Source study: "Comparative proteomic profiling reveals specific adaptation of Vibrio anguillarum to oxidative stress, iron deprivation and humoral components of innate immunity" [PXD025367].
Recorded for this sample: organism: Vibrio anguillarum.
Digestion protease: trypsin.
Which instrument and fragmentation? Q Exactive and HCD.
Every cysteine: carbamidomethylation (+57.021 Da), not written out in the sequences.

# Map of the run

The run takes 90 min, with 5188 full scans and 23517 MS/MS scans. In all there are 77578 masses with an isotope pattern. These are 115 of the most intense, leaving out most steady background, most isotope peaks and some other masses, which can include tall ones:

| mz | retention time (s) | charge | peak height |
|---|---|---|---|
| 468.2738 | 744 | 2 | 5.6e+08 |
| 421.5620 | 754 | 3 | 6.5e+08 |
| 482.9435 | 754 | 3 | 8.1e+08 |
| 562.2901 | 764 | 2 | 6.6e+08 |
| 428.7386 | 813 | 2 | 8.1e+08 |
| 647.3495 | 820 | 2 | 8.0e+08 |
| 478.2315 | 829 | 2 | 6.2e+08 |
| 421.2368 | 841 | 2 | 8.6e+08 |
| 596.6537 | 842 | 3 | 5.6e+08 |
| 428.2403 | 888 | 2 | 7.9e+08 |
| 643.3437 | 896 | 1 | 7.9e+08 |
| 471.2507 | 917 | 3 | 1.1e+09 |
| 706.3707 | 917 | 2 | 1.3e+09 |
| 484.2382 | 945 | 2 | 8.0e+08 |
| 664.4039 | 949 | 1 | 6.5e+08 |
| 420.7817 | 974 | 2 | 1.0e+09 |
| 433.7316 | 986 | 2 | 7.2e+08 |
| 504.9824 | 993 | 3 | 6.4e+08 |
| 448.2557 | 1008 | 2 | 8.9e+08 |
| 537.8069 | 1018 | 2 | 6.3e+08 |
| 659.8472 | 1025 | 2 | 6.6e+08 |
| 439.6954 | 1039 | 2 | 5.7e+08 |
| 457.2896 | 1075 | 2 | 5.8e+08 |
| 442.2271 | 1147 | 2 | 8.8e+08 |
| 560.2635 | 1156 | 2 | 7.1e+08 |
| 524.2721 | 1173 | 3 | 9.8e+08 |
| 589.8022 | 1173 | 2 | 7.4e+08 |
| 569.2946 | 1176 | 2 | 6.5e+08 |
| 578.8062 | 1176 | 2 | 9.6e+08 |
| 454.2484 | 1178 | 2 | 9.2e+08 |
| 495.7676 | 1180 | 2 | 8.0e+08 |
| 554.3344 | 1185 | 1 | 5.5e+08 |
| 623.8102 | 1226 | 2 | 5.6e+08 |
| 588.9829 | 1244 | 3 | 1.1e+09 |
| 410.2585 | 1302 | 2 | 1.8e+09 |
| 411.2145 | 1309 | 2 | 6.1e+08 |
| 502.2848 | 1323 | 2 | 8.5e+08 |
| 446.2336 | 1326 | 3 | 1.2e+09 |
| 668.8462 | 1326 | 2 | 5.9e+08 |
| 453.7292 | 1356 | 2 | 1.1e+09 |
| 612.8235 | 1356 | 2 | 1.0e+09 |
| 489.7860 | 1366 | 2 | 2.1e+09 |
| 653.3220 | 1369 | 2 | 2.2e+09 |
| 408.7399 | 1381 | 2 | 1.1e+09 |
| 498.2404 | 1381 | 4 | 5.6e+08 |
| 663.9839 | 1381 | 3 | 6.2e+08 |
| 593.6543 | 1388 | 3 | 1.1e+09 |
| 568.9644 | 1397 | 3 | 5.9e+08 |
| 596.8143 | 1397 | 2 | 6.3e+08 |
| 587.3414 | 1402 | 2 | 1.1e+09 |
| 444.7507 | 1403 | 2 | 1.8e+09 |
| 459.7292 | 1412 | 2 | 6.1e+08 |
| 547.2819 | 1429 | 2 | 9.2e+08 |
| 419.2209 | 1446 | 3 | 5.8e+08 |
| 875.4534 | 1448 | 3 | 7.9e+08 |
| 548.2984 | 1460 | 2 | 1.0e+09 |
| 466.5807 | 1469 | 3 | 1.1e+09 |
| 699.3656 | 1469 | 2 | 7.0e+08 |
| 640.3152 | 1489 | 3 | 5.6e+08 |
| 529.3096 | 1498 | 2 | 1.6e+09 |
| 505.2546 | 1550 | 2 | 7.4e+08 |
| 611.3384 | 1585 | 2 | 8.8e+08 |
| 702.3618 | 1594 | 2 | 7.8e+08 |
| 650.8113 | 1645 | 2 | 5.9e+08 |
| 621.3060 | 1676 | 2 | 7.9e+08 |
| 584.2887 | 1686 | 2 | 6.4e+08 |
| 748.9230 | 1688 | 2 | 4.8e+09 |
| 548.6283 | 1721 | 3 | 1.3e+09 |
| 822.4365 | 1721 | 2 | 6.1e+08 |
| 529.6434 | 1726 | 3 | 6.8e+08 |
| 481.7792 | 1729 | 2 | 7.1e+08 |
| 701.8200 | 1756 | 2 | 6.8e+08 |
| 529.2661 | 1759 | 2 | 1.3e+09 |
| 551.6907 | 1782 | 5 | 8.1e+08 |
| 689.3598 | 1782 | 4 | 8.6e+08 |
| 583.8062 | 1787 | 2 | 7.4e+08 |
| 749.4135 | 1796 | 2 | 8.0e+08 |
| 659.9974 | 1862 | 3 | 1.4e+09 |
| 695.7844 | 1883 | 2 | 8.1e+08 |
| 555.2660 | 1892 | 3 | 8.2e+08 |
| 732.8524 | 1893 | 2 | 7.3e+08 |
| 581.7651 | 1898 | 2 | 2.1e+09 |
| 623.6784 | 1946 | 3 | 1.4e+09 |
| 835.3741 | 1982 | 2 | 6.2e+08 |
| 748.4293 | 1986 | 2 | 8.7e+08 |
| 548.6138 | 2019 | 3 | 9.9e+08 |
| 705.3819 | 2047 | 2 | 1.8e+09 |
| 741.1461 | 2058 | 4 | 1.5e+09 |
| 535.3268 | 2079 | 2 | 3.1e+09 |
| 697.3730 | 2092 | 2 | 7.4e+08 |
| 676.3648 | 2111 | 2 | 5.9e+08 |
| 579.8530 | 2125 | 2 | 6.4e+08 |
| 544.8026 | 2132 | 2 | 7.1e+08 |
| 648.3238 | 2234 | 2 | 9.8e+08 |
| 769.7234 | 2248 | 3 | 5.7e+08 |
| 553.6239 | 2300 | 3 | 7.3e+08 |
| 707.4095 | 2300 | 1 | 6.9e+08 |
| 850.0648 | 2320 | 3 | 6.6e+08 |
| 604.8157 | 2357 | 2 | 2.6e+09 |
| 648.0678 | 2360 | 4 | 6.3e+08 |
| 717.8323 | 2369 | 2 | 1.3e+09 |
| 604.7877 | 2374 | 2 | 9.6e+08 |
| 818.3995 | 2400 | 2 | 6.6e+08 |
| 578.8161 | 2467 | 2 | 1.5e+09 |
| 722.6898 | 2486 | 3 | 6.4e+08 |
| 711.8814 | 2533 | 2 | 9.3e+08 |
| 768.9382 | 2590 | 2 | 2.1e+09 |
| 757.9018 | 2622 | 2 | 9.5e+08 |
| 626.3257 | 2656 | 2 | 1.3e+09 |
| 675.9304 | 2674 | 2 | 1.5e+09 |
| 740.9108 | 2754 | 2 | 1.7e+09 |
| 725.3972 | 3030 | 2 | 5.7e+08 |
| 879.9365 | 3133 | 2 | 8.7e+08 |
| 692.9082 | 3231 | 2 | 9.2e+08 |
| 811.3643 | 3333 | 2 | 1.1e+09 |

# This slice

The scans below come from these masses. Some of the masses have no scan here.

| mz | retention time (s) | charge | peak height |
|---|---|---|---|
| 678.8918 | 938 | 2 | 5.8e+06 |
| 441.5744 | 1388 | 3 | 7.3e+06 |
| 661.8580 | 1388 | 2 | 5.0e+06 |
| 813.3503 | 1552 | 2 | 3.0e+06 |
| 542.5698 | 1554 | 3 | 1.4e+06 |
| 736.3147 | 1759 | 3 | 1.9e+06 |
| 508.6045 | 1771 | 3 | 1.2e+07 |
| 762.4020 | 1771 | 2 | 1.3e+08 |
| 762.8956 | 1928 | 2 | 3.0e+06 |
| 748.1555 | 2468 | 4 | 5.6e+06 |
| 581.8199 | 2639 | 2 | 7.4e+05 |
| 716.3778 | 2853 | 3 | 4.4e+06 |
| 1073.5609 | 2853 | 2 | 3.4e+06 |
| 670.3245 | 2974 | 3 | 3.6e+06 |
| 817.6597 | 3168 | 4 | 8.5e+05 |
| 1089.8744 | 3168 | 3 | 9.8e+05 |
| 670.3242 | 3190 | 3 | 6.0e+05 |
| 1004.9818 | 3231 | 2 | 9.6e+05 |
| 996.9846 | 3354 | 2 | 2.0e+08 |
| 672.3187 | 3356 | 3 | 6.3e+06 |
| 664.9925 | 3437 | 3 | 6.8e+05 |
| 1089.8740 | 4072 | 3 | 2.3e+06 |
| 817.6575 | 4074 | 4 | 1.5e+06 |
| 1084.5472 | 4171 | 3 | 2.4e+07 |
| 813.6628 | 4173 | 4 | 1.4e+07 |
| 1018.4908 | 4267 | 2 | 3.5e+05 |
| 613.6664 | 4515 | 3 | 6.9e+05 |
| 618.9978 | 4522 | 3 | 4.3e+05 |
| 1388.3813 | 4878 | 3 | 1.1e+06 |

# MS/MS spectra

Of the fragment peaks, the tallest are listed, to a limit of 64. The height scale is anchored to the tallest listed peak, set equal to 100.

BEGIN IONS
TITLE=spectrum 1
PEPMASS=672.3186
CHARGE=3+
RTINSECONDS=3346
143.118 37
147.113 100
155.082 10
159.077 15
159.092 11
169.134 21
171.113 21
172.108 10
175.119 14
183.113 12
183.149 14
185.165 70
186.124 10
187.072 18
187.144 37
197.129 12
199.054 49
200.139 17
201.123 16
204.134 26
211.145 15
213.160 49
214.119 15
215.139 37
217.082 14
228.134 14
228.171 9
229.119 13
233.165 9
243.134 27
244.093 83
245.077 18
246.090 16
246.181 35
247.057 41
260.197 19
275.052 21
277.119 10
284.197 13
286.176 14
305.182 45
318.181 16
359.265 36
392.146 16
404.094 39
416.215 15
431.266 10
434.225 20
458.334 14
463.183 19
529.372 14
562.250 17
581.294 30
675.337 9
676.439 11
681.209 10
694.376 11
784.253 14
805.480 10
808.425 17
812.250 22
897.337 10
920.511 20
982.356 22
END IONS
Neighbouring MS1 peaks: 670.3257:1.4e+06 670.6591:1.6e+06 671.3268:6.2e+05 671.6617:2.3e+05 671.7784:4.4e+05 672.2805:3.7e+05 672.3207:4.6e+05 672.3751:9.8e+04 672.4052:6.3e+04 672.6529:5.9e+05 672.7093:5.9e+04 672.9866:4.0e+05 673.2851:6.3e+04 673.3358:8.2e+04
Putative peptide: AGDADGDGMLGLDEFAVLVK with a sodium ion in place of a proton (+21.982 Da); the site is not settled
P(correct): 45%
Close rivals: AGDADGDGMIGIDEFAVLVK and a sodium ion in place of a proton (+21.982 Da), position not fixed by the fragments (45%)
I/L variants: identical fragment masses.
Assigned peaks for the first candidate: 147.113 is y1, 246.181 is y2, 359.265 is y3, 458.334 is y4, 529.372 is y5, 676.439 is y6, 805.480 is y7, 920.511 is y8, 244.093 is b3, 681.209 is b8, 812.250 is b9, 982.356 is b11, 228.171 is y2-18, 784.253 is a9, 284.197 is internal LGL, 318.181 is internal FAV, 392.146 is internal DEF, 431.266 is internal FAVL, 463.183 is internal DEFA

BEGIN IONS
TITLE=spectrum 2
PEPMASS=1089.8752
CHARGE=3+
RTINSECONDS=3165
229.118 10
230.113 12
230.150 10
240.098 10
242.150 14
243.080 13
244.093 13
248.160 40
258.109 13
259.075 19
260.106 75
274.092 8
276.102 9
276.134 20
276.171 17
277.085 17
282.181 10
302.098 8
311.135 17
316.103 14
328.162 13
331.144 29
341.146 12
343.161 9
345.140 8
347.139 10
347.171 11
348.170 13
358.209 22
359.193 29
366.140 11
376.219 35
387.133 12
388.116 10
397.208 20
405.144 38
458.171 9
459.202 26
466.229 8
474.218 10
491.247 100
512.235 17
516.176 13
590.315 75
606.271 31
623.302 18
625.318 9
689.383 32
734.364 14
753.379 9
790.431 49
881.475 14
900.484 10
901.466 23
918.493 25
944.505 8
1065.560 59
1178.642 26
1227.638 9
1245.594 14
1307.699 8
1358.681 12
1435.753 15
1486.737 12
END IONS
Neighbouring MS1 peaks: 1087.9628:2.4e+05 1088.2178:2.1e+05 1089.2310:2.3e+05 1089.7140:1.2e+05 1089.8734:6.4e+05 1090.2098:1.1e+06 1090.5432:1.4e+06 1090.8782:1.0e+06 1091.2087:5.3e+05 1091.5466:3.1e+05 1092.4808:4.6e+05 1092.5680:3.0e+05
Putative peptide: MQAQFKPLADDLQAQM[Oxidation]EQLFQTVVDQTK
P(correct): 99%
Assigned peaks: 248.160 is y2, 376.219 is y3, 491.247 is y4, 590.315 is y5, 689.383 is y6, 790.431 is y7, 918.493 is y8, 1065.560 is y9, 1178.642 is y10, 1435.753 is y12, 260.106 is b2, 331.144 is b3, 459.202 is b4, 606.271 is b5, 734.364 is b6, 944.505 is b8, 1245.594 is b11, 623.302 is b11(2+), 1358.681 is b12, 1486.737 is b13, 230.150 is y2-18, 358.209 is y3-18, 359.193 is y3-17, 474.218 is y4-17, 900.484 is y8-18, 901.466 is y8-17, 243.080 is b2-17, 229.118 is internal DL, 230.113 is internal QT, 240.098 is internal EQ-18, 242.150 is internal LQ, 244.093 is internal DQ, 258.109 is internal EQ, 259.075 is internal M[Oxidation]E-18, 276.102 is internal QM[Oxidation], 276.134 is internal QF, 276.171 is internal FK, 277.085 is internal M[Oxidation]E, 282.181 is internal PLA, 302.098 is internal ADD, 328.162 is internal QAQ, 343.161 is internal VDQ, 345.140 is internal DQT, 347.139 is internal AQM[Oxidation], 347.171 is internal AQF, 387.133 is internal QM[Oxidation]E-18, 397.208 is internal PLAD, 405.144 is internal QM[Oxidation]E, 512.235 is internal PLADD, 625.318 is internal PLADDL

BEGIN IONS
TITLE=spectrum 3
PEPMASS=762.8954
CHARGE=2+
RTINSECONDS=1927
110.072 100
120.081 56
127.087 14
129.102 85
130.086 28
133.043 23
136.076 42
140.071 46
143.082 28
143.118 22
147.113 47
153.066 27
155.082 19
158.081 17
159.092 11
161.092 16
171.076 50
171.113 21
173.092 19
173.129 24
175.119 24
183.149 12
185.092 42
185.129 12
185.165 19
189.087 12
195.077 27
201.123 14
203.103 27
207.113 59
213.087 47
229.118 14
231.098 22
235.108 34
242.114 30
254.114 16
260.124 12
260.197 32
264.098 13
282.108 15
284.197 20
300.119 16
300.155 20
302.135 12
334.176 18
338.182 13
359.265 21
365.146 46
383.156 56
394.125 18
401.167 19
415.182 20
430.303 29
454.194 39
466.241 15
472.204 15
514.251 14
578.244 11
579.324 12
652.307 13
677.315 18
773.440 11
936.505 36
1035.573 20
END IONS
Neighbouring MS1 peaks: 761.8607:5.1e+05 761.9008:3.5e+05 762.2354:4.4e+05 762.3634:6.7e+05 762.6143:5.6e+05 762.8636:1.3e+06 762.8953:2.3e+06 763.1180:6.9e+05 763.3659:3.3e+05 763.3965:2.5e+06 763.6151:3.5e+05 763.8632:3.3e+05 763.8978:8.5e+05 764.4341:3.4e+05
Putative peptide: ETSTAVYN[Deamidated]DIAVLK
P(correct): 95%
Assigned peaks: 147.113 is y1, 260.197 is y2, 359.265 is y3, 430.303 is y4, 773.440 is y7, 936.505 is y8, 1035.573 is y9, 231.098 is b2, 129.102 is y1-18, 130.086 is y1-17, 213.087 is b2-18, 300.119 is b3-18, 401.167 is b4-18, 472.204 is b5-18, 203.103 is a2, 242.114 is internal STA-18, 260.124 is internal STA, 284.197 is internal IAV, 300.155 is internal DIA, 334.176 is internal AVY, 394.125 is internal YN[Deamidated]D, 415.182 is internal N[Deamidated]DIA, 136.076 is Y immonium

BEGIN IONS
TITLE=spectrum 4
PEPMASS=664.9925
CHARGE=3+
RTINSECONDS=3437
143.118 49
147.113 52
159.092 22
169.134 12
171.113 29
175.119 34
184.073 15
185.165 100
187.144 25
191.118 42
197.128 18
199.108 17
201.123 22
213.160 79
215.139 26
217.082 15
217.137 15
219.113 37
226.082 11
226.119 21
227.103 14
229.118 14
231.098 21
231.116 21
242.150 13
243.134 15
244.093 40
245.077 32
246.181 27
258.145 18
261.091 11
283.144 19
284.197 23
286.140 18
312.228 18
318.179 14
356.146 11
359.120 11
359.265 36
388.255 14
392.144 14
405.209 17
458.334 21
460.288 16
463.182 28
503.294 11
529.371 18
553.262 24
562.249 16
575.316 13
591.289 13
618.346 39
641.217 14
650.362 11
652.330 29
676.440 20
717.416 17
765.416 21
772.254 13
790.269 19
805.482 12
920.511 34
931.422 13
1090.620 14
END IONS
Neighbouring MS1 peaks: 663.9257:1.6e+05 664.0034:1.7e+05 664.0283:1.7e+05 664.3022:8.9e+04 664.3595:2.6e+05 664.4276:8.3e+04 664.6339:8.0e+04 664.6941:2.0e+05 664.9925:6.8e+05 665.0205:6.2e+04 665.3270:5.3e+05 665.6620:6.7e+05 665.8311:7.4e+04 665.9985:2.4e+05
Putative peptide: AGDADGDGMLGLDEFAVLVK
P(correct): 50%
Close rivals: AGDADGDGMIGIDEFAVLVK (50%)
I/L variants: identical fragment masses.
Assigned peaks for the first candidate: 147.113 is y1, 246.181 is y2, 359.265 is y3, 458.334 is y4, 529.371 is y5, 676.440 is y6, 805.482 is y7, 920.511 is y8, 1090.620 is y10, 244.093 is b3, 790.269 is b9, 226.082 is b3-18, 641.217 is b8-18, 772.254 is b9-18, 284.197 is internal LGL, 286.140 is internal GLD, 312.228 is internal VLV, 318.179 is internal FAV, 359.120 is internal GDAD, 392.144 is internal DEF, 463.182 is internal DEFA

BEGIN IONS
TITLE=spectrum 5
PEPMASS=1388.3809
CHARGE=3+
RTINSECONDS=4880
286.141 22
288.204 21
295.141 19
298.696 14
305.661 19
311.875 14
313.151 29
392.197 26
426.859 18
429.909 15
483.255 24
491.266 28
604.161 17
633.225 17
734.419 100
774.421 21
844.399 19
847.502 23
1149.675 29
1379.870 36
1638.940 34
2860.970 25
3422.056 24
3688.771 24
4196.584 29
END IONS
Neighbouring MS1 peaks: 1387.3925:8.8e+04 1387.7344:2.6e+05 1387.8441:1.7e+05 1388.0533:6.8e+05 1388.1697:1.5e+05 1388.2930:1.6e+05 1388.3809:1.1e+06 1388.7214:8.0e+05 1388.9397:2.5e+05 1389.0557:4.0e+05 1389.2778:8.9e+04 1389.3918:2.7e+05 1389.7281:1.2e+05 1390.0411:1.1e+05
Putative peptide: WAAGAFCTSPVGFGLAPN[Deamidated]TGLTAFQPFFVSLTLPYSVIR selected as M+1
P(correct): 35%
Close rivals: WAAGAFCTSPVGFGLAPNTGLTAFQPFFVSLTLPYSVIR selected as M+2 (10%); WAAGAFCTSPVGFGLAPNTGLTAFQ[Deamidated]PFFVSLTLPYSVIR selected as M+1 (10%); something else (45%)
A deamidated peptide is hard to tell from a heavier isotope of the unmodified one.
Assigned peaks for the first candidate: 288.204 is y2, 734.419 is y6, 847.502 is y7, 1638.940 is y14, 3688.771 is b35, 286.141 is internal TSP, 392.197 is internal PFF, 491.266 is internal PFFV

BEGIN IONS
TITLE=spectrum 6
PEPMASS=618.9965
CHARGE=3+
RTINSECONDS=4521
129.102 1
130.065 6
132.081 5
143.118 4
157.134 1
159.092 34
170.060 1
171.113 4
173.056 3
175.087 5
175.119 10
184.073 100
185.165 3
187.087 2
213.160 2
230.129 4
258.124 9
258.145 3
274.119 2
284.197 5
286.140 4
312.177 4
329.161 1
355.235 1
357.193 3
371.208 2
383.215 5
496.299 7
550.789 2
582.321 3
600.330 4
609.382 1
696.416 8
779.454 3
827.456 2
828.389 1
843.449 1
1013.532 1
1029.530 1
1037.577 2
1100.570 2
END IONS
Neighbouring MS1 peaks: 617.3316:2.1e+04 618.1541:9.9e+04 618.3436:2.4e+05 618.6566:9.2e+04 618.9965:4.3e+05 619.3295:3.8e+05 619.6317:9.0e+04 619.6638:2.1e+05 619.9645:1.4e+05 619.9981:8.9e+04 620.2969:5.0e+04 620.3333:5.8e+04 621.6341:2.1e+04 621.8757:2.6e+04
Putative peptide: DGLWAVLAWM[Oxidation]SILAHR
P(correct): 98%
Assigned peaks: 175.119 is y1, 312.177 is y2, 383.215 is y3, 496.299 is y4, 609.382 is y5, 696.416 is y6, 843.449 is y7, 1029.530 is y8, 1100.570 is y9, 550.789 is y9(2+), 173.056 is b2, 286.140 is b3, 779.454 is y7-64, 258.145 is a3, 284.197 is internal AVL, 355.235 is internal AVLA, 357.193 is internal GLW, 371.208 is internal LWA, 159.092 is W immonium

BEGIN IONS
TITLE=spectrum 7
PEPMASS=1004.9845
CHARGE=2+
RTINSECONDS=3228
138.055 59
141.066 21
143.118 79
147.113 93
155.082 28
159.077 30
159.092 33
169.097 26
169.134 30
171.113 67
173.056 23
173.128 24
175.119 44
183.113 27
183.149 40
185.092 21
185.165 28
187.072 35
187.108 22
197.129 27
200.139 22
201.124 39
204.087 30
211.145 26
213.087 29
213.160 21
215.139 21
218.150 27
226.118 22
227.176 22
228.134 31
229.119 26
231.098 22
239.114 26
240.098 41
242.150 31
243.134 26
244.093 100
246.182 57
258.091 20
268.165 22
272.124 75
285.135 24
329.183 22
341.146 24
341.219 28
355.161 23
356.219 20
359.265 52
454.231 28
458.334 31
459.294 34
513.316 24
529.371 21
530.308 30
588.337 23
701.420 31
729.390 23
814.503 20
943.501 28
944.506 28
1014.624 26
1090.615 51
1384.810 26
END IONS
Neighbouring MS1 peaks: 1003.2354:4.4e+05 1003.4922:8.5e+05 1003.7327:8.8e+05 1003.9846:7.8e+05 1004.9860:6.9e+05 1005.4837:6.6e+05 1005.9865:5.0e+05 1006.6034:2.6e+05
Putative peptide: AGDADGDGM[Oxidation]LGLDEFAVLVK
P(correct): 45%
Close rivals: AGDADGDGM[Oxidation]IGIDEFAVLVK (45%)
I/L variants: identical fragment masses.
Assigned peaks for the first candidate: 147.113 is y1, 246.182 is y2, 359.265 is y3, 458.334 is y4, 529.371 is y5, 1090.615 is y10, 244.093 is b3

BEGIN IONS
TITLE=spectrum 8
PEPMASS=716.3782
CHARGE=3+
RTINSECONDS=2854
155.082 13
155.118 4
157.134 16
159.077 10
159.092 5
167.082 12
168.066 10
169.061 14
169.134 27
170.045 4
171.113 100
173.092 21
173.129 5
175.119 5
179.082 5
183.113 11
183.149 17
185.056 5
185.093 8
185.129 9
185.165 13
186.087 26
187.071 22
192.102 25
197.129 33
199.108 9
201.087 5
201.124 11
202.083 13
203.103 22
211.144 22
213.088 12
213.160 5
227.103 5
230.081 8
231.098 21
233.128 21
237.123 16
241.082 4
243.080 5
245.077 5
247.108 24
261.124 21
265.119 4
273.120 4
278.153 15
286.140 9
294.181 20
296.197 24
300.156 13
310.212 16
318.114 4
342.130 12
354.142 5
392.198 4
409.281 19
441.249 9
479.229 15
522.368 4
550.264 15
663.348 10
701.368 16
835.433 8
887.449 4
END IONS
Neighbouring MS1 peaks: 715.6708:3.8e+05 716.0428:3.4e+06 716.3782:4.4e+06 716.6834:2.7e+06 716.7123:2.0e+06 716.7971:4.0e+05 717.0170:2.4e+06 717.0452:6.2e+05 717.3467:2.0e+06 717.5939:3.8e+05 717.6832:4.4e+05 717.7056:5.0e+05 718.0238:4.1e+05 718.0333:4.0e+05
Putative peptide: LPVVLPEDEGVYTALASNMK selected as M+1
P(correct): 99%
Assigned peaks: 278.153 is y2, 392.198 is y3, 479.229 is y4, 550.264 is y5, 663.348 is y6, 835.433 is y8, 211.144 is b2, 310.212 is b3, 409.281 is b4, 522.368 is b5, 261.124 is y2-17, 183.149 is a2

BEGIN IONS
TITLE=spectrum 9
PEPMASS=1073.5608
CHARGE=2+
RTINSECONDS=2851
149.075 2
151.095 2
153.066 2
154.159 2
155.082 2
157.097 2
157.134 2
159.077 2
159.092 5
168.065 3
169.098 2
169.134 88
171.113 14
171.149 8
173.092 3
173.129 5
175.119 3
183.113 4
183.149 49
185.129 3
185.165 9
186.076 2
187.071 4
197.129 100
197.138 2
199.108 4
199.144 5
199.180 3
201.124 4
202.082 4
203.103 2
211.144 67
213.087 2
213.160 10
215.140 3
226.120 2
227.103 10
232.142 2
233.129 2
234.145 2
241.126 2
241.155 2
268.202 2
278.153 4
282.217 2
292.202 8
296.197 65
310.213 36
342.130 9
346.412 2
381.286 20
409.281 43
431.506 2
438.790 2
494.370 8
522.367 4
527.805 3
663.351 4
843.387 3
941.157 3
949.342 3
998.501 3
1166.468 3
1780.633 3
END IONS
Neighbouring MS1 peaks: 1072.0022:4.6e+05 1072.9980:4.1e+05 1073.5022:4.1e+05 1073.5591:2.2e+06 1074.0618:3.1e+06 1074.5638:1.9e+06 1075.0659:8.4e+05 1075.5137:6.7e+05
Putative peptide: LPVVLPEDEGVYTALASNMK
P(correct): 60%
Close rivals: something else (40%)
Assigned peaks: 278.153 is y2, 663.351 is y6, 998.501 is y9, 211.144 is b2, 310.213 is b3, 409.281 is b4, 522.367 is b5, 292.202 is b3-18, 183.149 is a2, 282.217 is a3, 381.286 is a4, 494.370 is a5, 296.197 is internal PVV, 342.130 is internal PED

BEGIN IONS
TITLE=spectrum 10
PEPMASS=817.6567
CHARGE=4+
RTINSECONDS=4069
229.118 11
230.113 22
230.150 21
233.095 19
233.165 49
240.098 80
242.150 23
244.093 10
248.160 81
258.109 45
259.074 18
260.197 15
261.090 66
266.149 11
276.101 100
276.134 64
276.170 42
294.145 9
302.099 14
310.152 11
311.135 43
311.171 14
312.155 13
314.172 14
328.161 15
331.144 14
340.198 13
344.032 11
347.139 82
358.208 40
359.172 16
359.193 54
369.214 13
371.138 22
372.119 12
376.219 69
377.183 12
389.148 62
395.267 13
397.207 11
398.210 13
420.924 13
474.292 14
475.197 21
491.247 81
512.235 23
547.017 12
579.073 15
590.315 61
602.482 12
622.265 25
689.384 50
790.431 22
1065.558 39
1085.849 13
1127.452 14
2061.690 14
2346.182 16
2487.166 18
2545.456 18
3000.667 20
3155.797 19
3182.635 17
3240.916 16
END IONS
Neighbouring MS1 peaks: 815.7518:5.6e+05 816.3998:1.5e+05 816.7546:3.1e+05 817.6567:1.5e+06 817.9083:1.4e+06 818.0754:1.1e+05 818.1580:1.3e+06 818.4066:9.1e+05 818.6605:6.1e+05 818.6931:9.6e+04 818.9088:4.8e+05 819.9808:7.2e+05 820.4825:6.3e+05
Same neutral mass as scan 2, at another charge, but 15 min later. A modification may sit on another residue here, which would move the fragments between the two sites. The peaks in common include that scan's y2, y3, y4, y5, y6, y7 and y9.
Putative peptide: M[Oxidation]QAQFKPLADDLQAQMEQLFQTVVDQTK
P(correct): 90%
Assigned peaks: 248.160 is y2, 376.219 is y3, 491.247 is y4, 590.315 is y5, 689.384 is y6, 790.431 is y7, 1065.558 is y9, 276.101 is b2, 347.139 is b3, 475.197 is b4, 622.265 is b5, 230.150 is y2-18, 358.208 is y3-18, 359.193 is y3-17, 259.074 is b2-17, 229.118 is internal DL, 230.113 is internal QT, 233.095 is internal ME-28, 240.098 is internal EQ-18, 242.150 is internal LQ, 244.093 is internal DQ, 258.109 is internal EQ, 261.090 is internal ME, 276.134 is internal QF, 276.170 is internal FK, 302.099 is internal ADD, 314.172 is internal VVD, 328.161 is internal QAQ, 331.144 is internal AQM, 359.172 is internal FQT-18, 371.138 is internal QME-18, 377.183 is internal FQT, 389.148 is internal QME, 397.207 is internal PLAD, 512.235 is internal PLADD

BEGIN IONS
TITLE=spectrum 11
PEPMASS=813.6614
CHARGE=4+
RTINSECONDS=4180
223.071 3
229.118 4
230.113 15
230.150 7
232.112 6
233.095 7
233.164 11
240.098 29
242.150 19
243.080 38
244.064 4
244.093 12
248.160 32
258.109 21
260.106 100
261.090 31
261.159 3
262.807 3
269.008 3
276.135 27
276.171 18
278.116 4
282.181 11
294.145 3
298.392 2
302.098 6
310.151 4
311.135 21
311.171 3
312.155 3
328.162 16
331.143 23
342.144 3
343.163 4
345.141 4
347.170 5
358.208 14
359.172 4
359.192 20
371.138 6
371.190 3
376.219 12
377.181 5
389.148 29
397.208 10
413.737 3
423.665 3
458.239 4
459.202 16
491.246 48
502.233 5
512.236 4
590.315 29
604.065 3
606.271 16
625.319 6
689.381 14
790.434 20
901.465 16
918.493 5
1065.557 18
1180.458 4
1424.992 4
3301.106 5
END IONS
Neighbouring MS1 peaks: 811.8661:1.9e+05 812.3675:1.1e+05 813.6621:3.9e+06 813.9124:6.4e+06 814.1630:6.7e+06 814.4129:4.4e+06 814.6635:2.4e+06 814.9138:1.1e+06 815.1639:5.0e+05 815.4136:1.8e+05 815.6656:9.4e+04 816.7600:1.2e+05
Compared with scan 10, this peptide measures about 15.98 Da lighter. Shared peaks include scan 10's y2, y3, y4, y5, y6, y7 and y9. Shifted by that mass: scan 10's b5 to 606.271.
Putative peptide: MQAQFKPLADDLQAQMEQLFQTVVDQTK
P(correct): 90%
Assigned peaks: 248.160 is y2, 376.219 is y3, 491.246 is y4, 590.315 is y5, 689.381 is y6, 790.434 is y7, 918.493 is y8, 1065.557 is y9, 260.106 is b2, 331.143 is b3, 459.202 is b4, 606.271 is b5, 230.150 is y2-18, 358.208 is y3-18, 359.192 is y3-17, 901.465 is y8-17, 243.080 is b2-17, 359.172 is b6-17(2+), 232.112 is a2, 229.118 is internal DL, 230.113 is internal QT, 233.095 is internal ME-28, 233.164 is internal LF-28, 240.098 is internal EQ-18, 242.150 is internal LQ, 244.093 is internal DQ, 258.109 is internal EQ, 261.090 is internal ME, 261.159 is internal LF, 276.135 is internal QF, 276.171 is internal FK, 282.181 is internal PLA, 302.098 is internal ADD, 328.162 is internal QAQ, 343.163 is internal VDQ, 345.141 is internal DQT, 347.170 is internal AQF, 371.138 is internal QME-18, 371.190 is internal EQL, 377.181 is internal FQT, 389.148 is internal QME, 397.208 is internal PLAD, 502.233 is internal MEQL, 512.236 is internal PLADD, 625.319 is internal PLADDL

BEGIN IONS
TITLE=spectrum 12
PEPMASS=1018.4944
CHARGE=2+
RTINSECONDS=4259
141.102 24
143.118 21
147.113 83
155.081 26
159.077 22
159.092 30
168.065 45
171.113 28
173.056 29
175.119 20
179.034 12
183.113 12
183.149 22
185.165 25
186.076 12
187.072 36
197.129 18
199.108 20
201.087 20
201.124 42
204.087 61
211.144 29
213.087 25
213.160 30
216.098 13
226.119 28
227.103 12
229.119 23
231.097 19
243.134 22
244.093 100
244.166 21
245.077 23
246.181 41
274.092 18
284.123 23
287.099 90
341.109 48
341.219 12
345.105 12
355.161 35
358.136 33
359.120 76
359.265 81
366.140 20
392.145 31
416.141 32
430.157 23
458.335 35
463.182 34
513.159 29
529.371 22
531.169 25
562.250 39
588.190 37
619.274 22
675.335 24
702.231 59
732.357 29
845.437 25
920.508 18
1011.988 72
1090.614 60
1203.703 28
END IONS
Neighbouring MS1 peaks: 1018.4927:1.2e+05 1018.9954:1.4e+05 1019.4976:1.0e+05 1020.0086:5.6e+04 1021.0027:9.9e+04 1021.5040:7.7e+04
Putative peptide: [Carbamyl]-AGDADGDGMLGLDEFAVLVK
P(correct): 45%
Close rivals: [Carbamyl]-AGDADGDGMIGIDEFAVLVK (45%); something else (10%)
I/L variants: identical fragment masses.
Assigned peaks for the first candidate: 147.113 is y1, 246.181 is y2, 359.265 is y3, 458.335 is y4, 529.371 is y5, 920.508 is y8, 1090.614 is y10, 1203.703 is y11, 287.099 is b3, 358.136 is b4, 702.231 is b8, 244.093 is internal GDA, 345.105 is internal DGDG, 359.120 is internal GDAD, 392.145 is internal DEF, 463.182 is internal DEFA

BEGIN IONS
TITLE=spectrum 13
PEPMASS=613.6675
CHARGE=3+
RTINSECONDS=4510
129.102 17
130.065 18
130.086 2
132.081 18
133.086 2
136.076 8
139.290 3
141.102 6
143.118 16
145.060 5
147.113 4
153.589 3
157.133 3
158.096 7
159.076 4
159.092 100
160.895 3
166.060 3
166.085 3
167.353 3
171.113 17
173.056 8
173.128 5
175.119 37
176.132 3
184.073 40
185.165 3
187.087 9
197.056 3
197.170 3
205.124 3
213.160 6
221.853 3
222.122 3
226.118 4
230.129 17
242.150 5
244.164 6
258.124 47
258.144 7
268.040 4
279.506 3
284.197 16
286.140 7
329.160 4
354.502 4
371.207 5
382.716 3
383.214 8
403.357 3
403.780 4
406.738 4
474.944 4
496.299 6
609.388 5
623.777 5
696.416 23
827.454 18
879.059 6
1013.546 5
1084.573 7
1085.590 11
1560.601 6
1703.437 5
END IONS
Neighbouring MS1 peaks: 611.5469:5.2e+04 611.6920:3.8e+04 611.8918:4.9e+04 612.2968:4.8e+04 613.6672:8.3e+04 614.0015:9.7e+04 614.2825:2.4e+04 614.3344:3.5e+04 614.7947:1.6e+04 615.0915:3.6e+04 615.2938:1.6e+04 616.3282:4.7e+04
Compared with scan 6, this peptide measures about 15.99 Da lighter. Shared peaks include scan 6's b2, b3, y1, y3, y4, y5 and y6. Moved by the same mass: that scan's y7 to 827.454, y9 to 1084.573.
Putative peptide: DGLWAVLAWMSILAHR
P(correct): 90%
Assigned peaks: 175.119 is y1, 383.214 is y3, 496.299 is y4, 609.388 is y5, 696.416 is y6, 827.454 is y7, 1084.573 is y9, 173.056 is b2, 286.140 is b3, 145.060 is a2, 258.144 is a3, 284.197 is internal AVL, 371.207 is internal LWA, 159.092 is W immonium

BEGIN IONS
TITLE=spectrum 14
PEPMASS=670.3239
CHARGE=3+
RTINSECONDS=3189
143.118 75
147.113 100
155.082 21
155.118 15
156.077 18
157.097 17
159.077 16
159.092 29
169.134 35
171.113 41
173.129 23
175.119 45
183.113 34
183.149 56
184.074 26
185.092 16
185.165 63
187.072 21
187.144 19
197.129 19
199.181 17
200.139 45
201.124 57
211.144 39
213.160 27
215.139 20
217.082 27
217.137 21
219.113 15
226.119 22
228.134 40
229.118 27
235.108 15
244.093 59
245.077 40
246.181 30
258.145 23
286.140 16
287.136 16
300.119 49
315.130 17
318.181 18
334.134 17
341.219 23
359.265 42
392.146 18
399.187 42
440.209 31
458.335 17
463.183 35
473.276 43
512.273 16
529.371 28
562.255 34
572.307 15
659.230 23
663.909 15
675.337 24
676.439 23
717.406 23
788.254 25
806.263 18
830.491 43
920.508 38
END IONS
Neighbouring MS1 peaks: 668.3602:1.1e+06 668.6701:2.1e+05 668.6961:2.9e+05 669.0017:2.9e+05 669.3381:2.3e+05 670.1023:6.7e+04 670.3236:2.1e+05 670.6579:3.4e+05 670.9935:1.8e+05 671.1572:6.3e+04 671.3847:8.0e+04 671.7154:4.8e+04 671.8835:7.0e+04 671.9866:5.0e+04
Putative peptide: AGDADGDGM[Oxidation]LGLDEFAVLVK
P(correct): 50%
Close rivals: AGDADGDGM[Oxidation]IGIDEFAVLVK (50%)
I/L variants: identical fragment masses.
Assigned peaks for the first candidate: 147.113 is y1, 246.181 is y2, 359.265 is y3, 458.335 is y4, 529.371 is y5, 676.439 is y6, 920.508 is y8, 244.093 is b3, 315.130 is b4, 659.230 is b8, 806.263 is b9, 788.254 is b9-18, 287.136 is a4, 286.140 is internal GLD, 318.181 is internal FAV, 392.146 is internal DEF, 463.183 is internal DEFA

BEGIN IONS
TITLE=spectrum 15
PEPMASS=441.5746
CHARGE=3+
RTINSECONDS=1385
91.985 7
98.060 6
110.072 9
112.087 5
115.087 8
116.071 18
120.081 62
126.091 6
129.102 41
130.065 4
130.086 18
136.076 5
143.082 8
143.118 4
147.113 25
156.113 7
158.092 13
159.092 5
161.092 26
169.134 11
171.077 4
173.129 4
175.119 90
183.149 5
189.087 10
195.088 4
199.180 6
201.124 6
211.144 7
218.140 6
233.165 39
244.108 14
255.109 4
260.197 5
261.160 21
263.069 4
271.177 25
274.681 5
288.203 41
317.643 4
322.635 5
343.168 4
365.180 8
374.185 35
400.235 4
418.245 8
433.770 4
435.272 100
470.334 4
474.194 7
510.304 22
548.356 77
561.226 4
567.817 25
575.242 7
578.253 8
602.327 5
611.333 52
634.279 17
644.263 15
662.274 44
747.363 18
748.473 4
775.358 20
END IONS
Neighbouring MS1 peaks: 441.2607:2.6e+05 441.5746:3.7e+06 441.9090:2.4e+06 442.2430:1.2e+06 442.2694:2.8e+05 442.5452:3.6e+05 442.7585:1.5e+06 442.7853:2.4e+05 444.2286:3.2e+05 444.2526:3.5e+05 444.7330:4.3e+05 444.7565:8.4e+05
Putative peptide: TSDRDSILFIR
P(correct): 99%
Assigned peaks: 175.119 is y1, 288.203 is y2, 435.272 is y3, 218.140 is y3(2+), 548.356 is y4, 274.681 is y4(2+), 748.473 is y6, 510.304 is y8(2+), 567.817 is y9(2+), 611.333 is y10(2+), 189.087 is b2, 575.242 is b5, 662.274 is b6, 775.358 is b7, 158.092 is y1-17, 271.177 is y2-17, 418.245 is y3-17, 602.327 is y10-18(2+), 171.077 is b2-18, 644.263 is b6-18, 322.635 is b6-18(2+), 161.092 is a2, 634.279 is a6, 747.363 is a7, 173.129 is internal SI-28, 201.124 is internal SI, 233.165 is internal LF-28, 261.160 is internal LF, 474.194 is internal SDRD, 112.087 is R-17 immonium, 120.081 is F immonium

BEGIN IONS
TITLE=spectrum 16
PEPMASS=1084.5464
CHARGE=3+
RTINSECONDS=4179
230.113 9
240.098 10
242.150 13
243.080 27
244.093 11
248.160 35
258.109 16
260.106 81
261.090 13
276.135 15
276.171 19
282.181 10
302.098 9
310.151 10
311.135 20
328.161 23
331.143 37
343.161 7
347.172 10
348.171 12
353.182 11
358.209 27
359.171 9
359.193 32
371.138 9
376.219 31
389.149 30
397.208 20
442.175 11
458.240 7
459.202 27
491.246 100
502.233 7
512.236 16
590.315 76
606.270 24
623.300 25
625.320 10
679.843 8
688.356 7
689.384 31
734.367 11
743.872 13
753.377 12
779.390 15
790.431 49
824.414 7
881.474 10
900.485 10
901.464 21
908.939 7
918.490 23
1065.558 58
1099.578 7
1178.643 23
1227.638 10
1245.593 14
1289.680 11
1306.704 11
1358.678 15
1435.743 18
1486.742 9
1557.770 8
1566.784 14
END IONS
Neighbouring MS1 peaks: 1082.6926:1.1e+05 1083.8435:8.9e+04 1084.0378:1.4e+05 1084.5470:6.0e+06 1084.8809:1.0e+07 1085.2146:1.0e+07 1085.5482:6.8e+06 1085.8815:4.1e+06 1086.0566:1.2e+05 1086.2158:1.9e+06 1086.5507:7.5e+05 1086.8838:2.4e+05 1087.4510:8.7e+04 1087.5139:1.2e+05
The same neutral mass as scan 11, in a different charge state and at about the same time. Recurring here: scan 11's y2, y3, y4, y5, y6, y7, y8 and y9.
Putative peptide: MQAQFKPLADDLQAQMEQLFQTVVDQTK
P(correct): 99%
Assigned peaks: 248.160 is y2, 376.219 is y3, 491.246 is y4, 590.315 is y5, 689.384 is y6, 790.431 is y7, 918.490 is y8, 1065.558 is y9, 1178.643 is y10, 1306.704 is y11, 1435.743 is y12, 1566.784 is y13, 260.106 is b2, 331.143 is b3, 459.202 is b4, 606.270 is b5, 734.367 is b6, 1245.593 is b11, 623.300 is b11(2+), 1358.678 is b12, 679.843 is b12(2+), 1486.742 is b13, 743.872 is b13(2+), 1557.770 is b14, 779.390 is b14(2+), 908.939 is b16(2+), 358.209 is y3-18, 359.193 is y3-17, 900.485 is y8-18, 901.464 is y8-17, 1289.680 is y11-17, 243.080 is b2-17, 442.175 is b4-17, 359.171 is b6-17(2+), 230.113 is internal QT, 240.098 is internal EQ-18, 242.150 is internal LQ, 244.093 is internal DQ, 258.109 is internal EQ, 261.090 is internal ME, 276.135 is internal QF, 276.171 is internal FK, 282.181 is internal PLA, 302.098 is internal ADD, 328.161 is internal QAQ, 343.161 is internal VDQ, 347.172 is internal AQF, 371.138 is internal QME-18, 389.149 is internal QME, 397.208 is internal PLAD, 502.233 is internal MEQL, 512.236 is internal PLADD, 625.320 is internal PLADDL

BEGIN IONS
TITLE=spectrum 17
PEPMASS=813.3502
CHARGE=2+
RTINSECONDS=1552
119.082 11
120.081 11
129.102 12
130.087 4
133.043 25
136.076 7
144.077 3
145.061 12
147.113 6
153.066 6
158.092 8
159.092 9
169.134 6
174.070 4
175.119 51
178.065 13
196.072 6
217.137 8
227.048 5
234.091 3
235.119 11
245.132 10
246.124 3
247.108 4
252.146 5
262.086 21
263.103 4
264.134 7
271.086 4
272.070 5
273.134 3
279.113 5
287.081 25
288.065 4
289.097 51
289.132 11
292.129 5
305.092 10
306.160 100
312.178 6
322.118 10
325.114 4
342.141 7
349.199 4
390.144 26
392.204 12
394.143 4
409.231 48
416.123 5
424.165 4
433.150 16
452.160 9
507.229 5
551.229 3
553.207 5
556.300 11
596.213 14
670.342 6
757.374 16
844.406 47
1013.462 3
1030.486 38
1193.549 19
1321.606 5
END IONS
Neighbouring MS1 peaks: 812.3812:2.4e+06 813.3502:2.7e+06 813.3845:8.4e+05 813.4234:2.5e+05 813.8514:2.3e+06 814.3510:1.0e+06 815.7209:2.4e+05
Putative peptide: [Carbamyl]-TCQYWSSNFPHR
P(correct): 90%
Assigned peaks: 175.119 is y1, 312.178 is y2, 409.231 is y3, 556.300 is y4, 670.342 is y5, 757.374 is y6, 844.406 is y7, 1030.486 is y8, 1193.549 is y9, 1321.606 is y10, 145.061 is b1, 305.092 is b2, 433.150 is b3, 596.213 is b4, 158.092 is y1-17, 392.204 is y3-17, 1013.462 is y8-17, 507.229 is y8-17(2+), 287.081 is b2-18, 416.123 is b3-17, 235.119 is internal PH, 264.134 is internal QY-28, 289.097 is internal CQ, 292.129 is internal QY, 452.160 is internal CQY, 120.081 is F immonium, 133.043 is C(cam) immonium, 136.076 is Y immonium, 159.092 is W immonium

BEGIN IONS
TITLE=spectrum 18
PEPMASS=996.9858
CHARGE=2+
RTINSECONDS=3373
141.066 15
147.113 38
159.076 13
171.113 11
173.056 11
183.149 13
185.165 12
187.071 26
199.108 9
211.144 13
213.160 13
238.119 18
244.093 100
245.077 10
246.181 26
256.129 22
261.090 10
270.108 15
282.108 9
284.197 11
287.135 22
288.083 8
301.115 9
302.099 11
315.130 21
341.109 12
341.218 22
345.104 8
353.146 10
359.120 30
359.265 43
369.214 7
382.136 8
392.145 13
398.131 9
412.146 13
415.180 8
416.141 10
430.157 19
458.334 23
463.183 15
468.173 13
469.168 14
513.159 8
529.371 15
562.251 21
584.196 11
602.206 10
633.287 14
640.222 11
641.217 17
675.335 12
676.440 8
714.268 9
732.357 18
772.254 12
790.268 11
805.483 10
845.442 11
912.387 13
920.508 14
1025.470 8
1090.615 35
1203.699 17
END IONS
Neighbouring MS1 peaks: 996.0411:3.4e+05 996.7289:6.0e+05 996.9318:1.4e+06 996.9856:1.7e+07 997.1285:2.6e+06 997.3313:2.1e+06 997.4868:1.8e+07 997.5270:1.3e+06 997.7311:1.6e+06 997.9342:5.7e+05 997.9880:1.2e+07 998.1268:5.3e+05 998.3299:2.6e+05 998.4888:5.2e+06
Putative peptide: AGDADGDGMLGLDEFAVLVK
P(correct): 50%
Close rivals: AGDADGDGMIGIDEFAVLVK (50%)
I/L variants: identical fragment masses.
Assigned peaks for the first candidate: 147.113 is y1, 246.181 is y2, 359.265 is y3, 458.334 is y4, 529.371 is y5, 676.440 is y6, 805.483 is y7, 920.508 is y8, 1090.615 is y10, 1203.699 is y11, 244.093 is b3, 315.130 is b4, 430.157 is b5, 602.206 is b7, 790.268 is b9, 412.146 is b5-18, 469.168 is b6-18, 584.196 is b7-18, 641.217 is b8-18, 772.254 is b9-18, 287.135 is a4, 159.076 is internal DA-28, 171.113 is internal LG, 173.056 is internal GD, 185.165 is internal VL-28, 187.071 is internal DA, 213.160 is internal VL, 245.077 is internal DE, 284.197 is internal LGL, 288.083 is internal DGD, 302.099 is internal DAD, 345.104 is internal DGDG, 359.120 is internal GDAD, 392.145 is internal DEF, 415.180 is internal GLDE, 463.183 is internal DEFA

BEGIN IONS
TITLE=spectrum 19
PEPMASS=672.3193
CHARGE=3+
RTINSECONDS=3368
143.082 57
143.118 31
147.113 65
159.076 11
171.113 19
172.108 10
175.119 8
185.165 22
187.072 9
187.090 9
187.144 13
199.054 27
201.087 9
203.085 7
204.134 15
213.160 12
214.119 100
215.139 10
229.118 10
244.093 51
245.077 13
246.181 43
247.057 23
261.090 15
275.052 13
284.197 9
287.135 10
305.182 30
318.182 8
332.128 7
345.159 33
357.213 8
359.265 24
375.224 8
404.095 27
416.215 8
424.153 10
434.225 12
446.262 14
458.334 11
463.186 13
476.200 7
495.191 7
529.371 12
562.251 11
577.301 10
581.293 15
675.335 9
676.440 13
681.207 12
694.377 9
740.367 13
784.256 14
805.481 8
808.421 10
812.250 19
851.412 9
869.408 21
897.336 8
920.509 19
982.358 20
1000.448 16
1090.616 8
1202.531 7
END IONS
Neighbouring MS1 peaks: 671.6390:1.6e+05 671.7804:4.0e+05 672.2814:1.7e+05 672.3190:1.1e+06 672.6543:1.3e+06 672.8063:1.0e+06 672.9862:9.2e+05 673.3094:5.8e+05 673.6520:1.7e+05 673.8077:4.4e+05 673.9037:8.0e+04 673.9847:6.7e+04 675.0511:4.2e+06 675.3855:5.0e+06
Putative peptide: AGDADGDGMLGLDEFAVLVK, carrying a sodium ion in place of a proton (+21.982 Da) at an undetermined site
P(correct): 45%
Close rivals: AGDADGDGMIGIDEFAVLVK and a sodium ion in place of a proton (+21.982 Da), position not fixed by the fragments (45%)
I/L variants: identical fragment masses.
Assigned peaks for the first candidate: 147.113 is y1, 246.181 is y2, 359.265 is y3, 458.334 is y4, 529.371 is y5, 676.440 is y6, 805.481 is y7, 920.509 is y8, 1090.616 is y10, 244.093 is b3, 681.207 is b8, 812.250 is b9, 982.358 is b11, 784.256 is a9, 284.197 is internal LGL, 318.182 is internal FAV

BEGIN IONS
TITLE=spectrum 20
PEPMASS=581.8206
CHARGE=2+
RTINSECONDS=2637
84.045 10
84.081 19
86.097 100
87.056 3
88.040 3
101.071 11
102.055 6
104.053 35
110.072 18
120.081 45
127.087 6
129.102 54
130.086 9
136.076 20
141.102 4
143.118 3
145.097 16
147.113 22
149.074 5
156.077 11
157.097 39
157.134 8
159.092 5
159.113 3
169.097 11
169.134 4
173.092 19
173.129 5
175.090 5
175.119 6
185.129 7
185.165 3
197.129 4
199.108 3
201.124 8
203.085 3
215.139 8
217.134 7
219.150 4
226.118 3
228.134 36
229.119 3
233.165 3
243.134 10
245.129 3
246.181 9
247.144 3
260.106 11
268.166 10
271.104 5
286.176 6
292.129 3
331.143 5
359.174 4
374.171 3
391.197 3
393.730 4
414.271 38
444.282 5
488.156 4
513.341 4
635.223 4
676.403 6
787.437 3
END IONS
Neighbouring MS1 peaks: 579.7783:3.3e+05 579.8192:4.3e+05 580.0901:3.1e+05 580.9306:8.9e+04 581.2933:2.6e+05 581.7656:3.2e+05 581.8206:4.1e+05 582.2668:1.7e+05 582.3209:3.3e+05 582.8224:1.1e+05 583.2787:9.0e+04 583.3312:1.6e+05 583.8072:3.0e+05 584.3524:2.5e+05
Putative peptide: [Carbamyl]-LAMQYVPAVK
P(correct): 90%
Assigned peaks: 147.113 is y1, 246.181 is y2, 414.271 is y4, 513.341 is y5, 676.403 is y6, 157.097 is b1, 228.134 is b2, 359.174 is b3, 130.086 is y1-17, 787.437 is y7-17, 129.102 is a1, 141.102 is internal PA-28, 169.097 is internal PA, 169.134 is internal VP-28, 175.090 is internal AM-28, 197.129 is internal VP, 203.085 is internal AM, 260.106 is internal MQ, 268.166 is internal VPA, 292.129 is internal QY, 331.143 is internal AMQ, 391.197 is internal QYV, 84.045 is Q-17 immonium, 84.081 is K-17 immonium, 86.097 is L/I immonium, 101.071 is Q immonium, 104.053 is M immonium, 136.076 is Y immonium

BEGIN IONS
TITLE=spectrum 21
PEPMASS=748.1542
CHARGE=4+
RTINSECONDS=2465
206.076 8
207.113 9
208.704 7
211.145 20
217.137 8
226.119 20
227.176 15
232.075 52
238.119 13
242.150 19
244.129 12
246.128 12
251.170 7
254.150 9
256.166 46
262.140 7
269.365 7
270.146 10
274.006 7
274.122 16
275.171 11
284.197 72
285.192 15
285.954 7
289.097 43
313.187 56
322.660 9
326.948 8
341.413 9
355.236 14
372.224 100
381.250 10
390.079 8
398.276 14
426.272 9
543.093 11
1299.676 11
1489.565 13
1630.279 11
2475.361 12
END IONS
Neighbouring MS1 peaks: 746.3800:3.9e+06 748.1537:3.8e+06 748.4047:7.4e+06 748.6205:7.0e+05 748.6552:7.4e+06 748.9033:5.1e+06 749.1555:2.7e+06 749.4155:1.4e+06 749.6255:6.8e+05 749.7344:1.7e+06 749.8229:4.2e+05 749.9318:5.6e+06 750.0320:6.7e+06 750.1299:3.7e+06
Putative peptide: GLIAAICAGPTALLAHGIAYGSTVTTHPGAK
P(correct): 60%
Close rivals: something else (40%)
Assigned peaks: 275.171 is y3, 372.224 is y4, 284.197 is b3, 355.236 is b4, 426.272 is b5, 398.276 is a5, 226.119 is internal AGP, 242.150 is internal GIA, 256.166 is internal IAA, 270.146 is internal PTA, 289.097 is internal CAG

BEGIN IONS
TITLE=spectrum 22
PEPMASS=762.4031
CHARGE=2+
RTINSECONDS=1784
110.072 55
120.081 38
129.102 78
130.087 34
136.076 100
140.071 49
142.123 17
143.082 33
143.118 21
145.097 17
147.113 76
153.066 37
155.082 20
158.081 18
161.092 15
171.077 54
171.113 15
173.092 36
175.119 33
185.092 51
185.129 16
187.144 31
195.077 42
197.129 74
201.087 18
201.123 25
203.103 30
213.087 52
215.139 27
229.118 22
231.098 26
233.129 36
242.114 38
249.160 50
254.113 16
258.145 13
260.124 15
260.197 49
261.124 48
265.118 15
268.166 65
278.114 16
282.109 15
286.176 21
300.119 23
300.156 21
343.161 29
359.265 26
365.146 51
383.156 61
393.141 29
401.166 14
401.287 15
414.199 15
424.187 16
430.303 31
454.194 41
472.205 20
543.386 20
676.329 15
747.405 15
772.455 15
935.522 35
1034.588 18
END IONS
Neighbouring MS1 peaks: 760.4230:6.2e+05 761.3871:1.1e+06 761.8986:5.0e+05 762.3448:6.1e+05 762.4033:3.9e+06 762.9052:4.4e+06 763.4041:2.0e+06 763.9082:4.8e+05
Compared with scan 3, the neutral mass is about 0.98 Da lighter. The peaks in common include scan 3's b2, y1, y2, y3 and y4. Moved by the same mass: scan 3's y7 to 772.455, y8 to 935.522, y9 to 1034.588.
Putative peptide: ETSTAVYNDIAVLK
P(correct): 99%
Assigned peaks: 147.113 is y1, 260.197 is y2, 359.265 is y3, 430.303 is y4, 543.386 is y5, 772.455 is y7, 935.522 is y8, 1034.588 is y9, 231.098 is b2, 129.102 is y1-18, 130.087 is y1-17, 213.087 is b2-18, 300.119 is b3-18, 401.166 is b4-18, 472.205 is b5-18, 203.103 is a2, 242.114 is internal STA-18, 260.124 is internal STA, 300.156 is internal DIA, 343.161 is internal NDI, 393.141 is internal YND, 414.199 is internal NDIA, 136.076 is Y immonium

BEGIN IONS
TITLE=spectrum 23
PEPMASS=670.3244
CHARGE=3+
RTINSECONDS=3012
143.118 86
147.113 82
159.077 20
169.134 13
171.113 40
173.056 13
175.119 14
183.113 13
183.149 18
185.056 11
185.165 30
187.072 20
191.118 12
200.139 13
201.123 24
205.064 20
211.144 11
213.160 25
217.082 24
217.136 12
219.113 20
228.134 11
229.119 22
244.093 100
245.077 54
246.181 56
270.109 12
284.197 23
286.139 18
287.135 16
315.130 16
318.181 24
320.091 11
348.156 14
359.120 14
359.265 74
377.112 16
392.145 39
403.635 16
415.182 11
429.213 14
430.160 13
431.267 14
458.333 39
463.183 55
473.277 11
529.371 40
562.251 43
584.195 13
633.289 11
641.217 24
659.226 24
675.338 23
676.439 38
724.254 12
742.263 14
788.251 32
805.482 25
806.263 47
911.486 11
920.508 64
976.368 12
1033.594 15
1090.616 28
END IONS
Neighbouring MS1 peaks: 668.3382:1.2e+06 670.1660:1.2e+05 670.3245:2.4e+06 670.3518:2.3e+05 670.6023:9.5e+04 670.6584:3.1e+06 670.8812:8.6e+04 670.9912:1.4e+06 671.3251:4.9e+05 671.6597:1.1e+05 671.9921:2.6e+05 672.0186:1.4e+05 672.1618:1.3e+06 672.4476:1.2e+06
Putative peptide: AGDADGDGM[Oxidation]LGLDEFAVLVK
P(correct): 50%
Close rivals: AGDADGDGM[Oxidation]IGIDEFAVLVK (50%)
I/L variants: identical fragment masses.
Assigned peaks for the first candidate: 147.113 is y1, 246.181 is y2, 359.265 is y3, 458.333 is y4, 529.371 is y5, 676.439 is y6, 805.482 is y7, 920.508 is y8, 1033.594 is y9, 1090.616 is y10, 244.093 is b3, 315.130 is b4, 430.160 is b5, 659.226 is b8, 806.263 is b9, 976.368 is b11, 584.195 is b7-18, 641.217 is b8-18, 742.263 is b9-64, 788.251 is b9-18, 287.135 is a4, 143.118 is internal LG-28, 159.077 is internal DA-28, 171.113 is internal LG, 173.056 is internal GD, 185.165 is internal VL-28, 187.072 is internal DA, 191.118 is internal FA-28, 201.123 is internal LD-28, 205.064 is internal GM[Oxidation], 213.160 is internal VL, 217.082 is internal DE-28, 219.113 is internal FA, 229.119 is internal LD, 245.077 is internal DE, 284.197 is internal LGL, 286.139 is internal GLD, 318.181 is internal FAV, 320.091 is internal DGM[Oxidation], 348.156 is internal EFA, 359.120 is internal GDAD, 377.112 is internal GDGM[Oxidation], 392.145 is internal DEF, 415.182 is internal GLDE, 431.267 is internal FAVL, 463.183 is internal DEFA

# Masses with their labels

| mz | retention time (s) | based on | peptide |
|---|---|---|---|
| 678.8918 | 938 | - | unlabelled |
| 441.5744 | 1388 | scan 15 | TSDRDSILFIR |
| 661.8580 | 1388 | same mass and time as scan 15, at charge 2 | TSDRDSILFIR |
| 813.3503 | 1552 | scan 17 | [Carbamyl]-TCQYWSSNFPHR |
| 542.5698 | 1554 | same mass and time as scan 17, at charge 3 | [Carbamyl]-TCQYWSSNFPHR |
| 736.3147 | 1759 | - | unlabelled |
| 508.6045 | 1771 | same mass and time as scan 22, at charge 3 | ETSTAVYNDIAVLK |
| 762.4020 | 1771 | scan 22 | ETSTAVYNDIAVLK |
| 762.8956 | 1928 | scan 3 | ETSTAVYN[Deamidated]DIAVLK |
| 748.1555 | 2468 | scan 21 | GLIAAICAGPTALLAHGIAYGSTVTTHPGAK (uncertain) |
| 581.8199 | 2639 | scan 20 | [Carbamyl]-LAMQYVPAVK |
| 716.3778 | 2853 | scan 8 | LPVVLPEDEGVYTALASNMK selected as M+1 |
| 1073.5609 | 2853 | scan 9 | LPVVLPEDEGVYTALASNMK (uncertain) |
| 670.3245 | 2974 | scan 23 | AGDADGDGM[Oxidation]LGLDEFAVLVK (I or L uncertain) |
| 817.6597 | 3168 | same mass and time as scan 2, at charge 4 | MQAQFKPLADDLQAQM[Oxidation]EQLFQTVVDQTK |
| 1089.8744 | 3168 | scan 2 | MQAQFKPLADDLQAQM[Oxidation]EQLFQTVVDQTK |
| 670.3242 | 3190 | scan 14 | AGDADGDGM[Oxidation]LGLDEFAVLVK (I or L uncertain) |
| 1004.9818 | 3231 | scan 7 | AGDADGDGM[Oxidation]LGLDEFAVLVK (I or L uncertain) |
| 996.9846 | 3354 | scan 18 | AGDADGDGMLGLDEFAVLVK (I or L uncertain) |
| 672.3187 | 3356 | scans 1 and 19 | AGDADGDGMLGLDEFAVLVK and a sodium ion in place of a proton (+21.982 Da), position not fixed by the fragments (I or L uncertain) |
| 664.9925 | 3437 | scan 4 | AGDADGDGMLGLDEFAVLVK (I or L uncertain) |
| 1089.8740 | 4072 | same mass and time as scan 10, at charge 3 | M[Oxidation]QAQFKPLADDLQAQMEQLFQTVVDQTK |
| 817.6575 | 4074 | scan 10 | M[Oxidation]QAQFKPLADDLQAQMEQLFQTVVDQTK |
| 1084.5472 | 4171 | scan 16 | MQAQFKPLADDLQAQMEQLFQTVVDQTK |
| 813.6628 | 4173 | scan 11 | MQAQFKPLADDLQAQMEQLFQTVVDQTK |
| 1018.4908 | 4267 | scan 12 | [Carbamyl]-AGDADGDGMLGLDEFAVLVK (I or L uncertain) |
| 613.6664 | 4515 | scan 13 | DGLWAVLAWMSILAHR |
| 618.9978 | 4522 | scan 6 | DGLWAVLAWM[Oxidation]SILAHR |
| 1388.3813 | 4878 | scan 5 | WAAGAFCTSPVGFGLAPN[Deamidated]TGLTAFQPFFVSLTLPYSVIR selected as M+1 (only a guess) |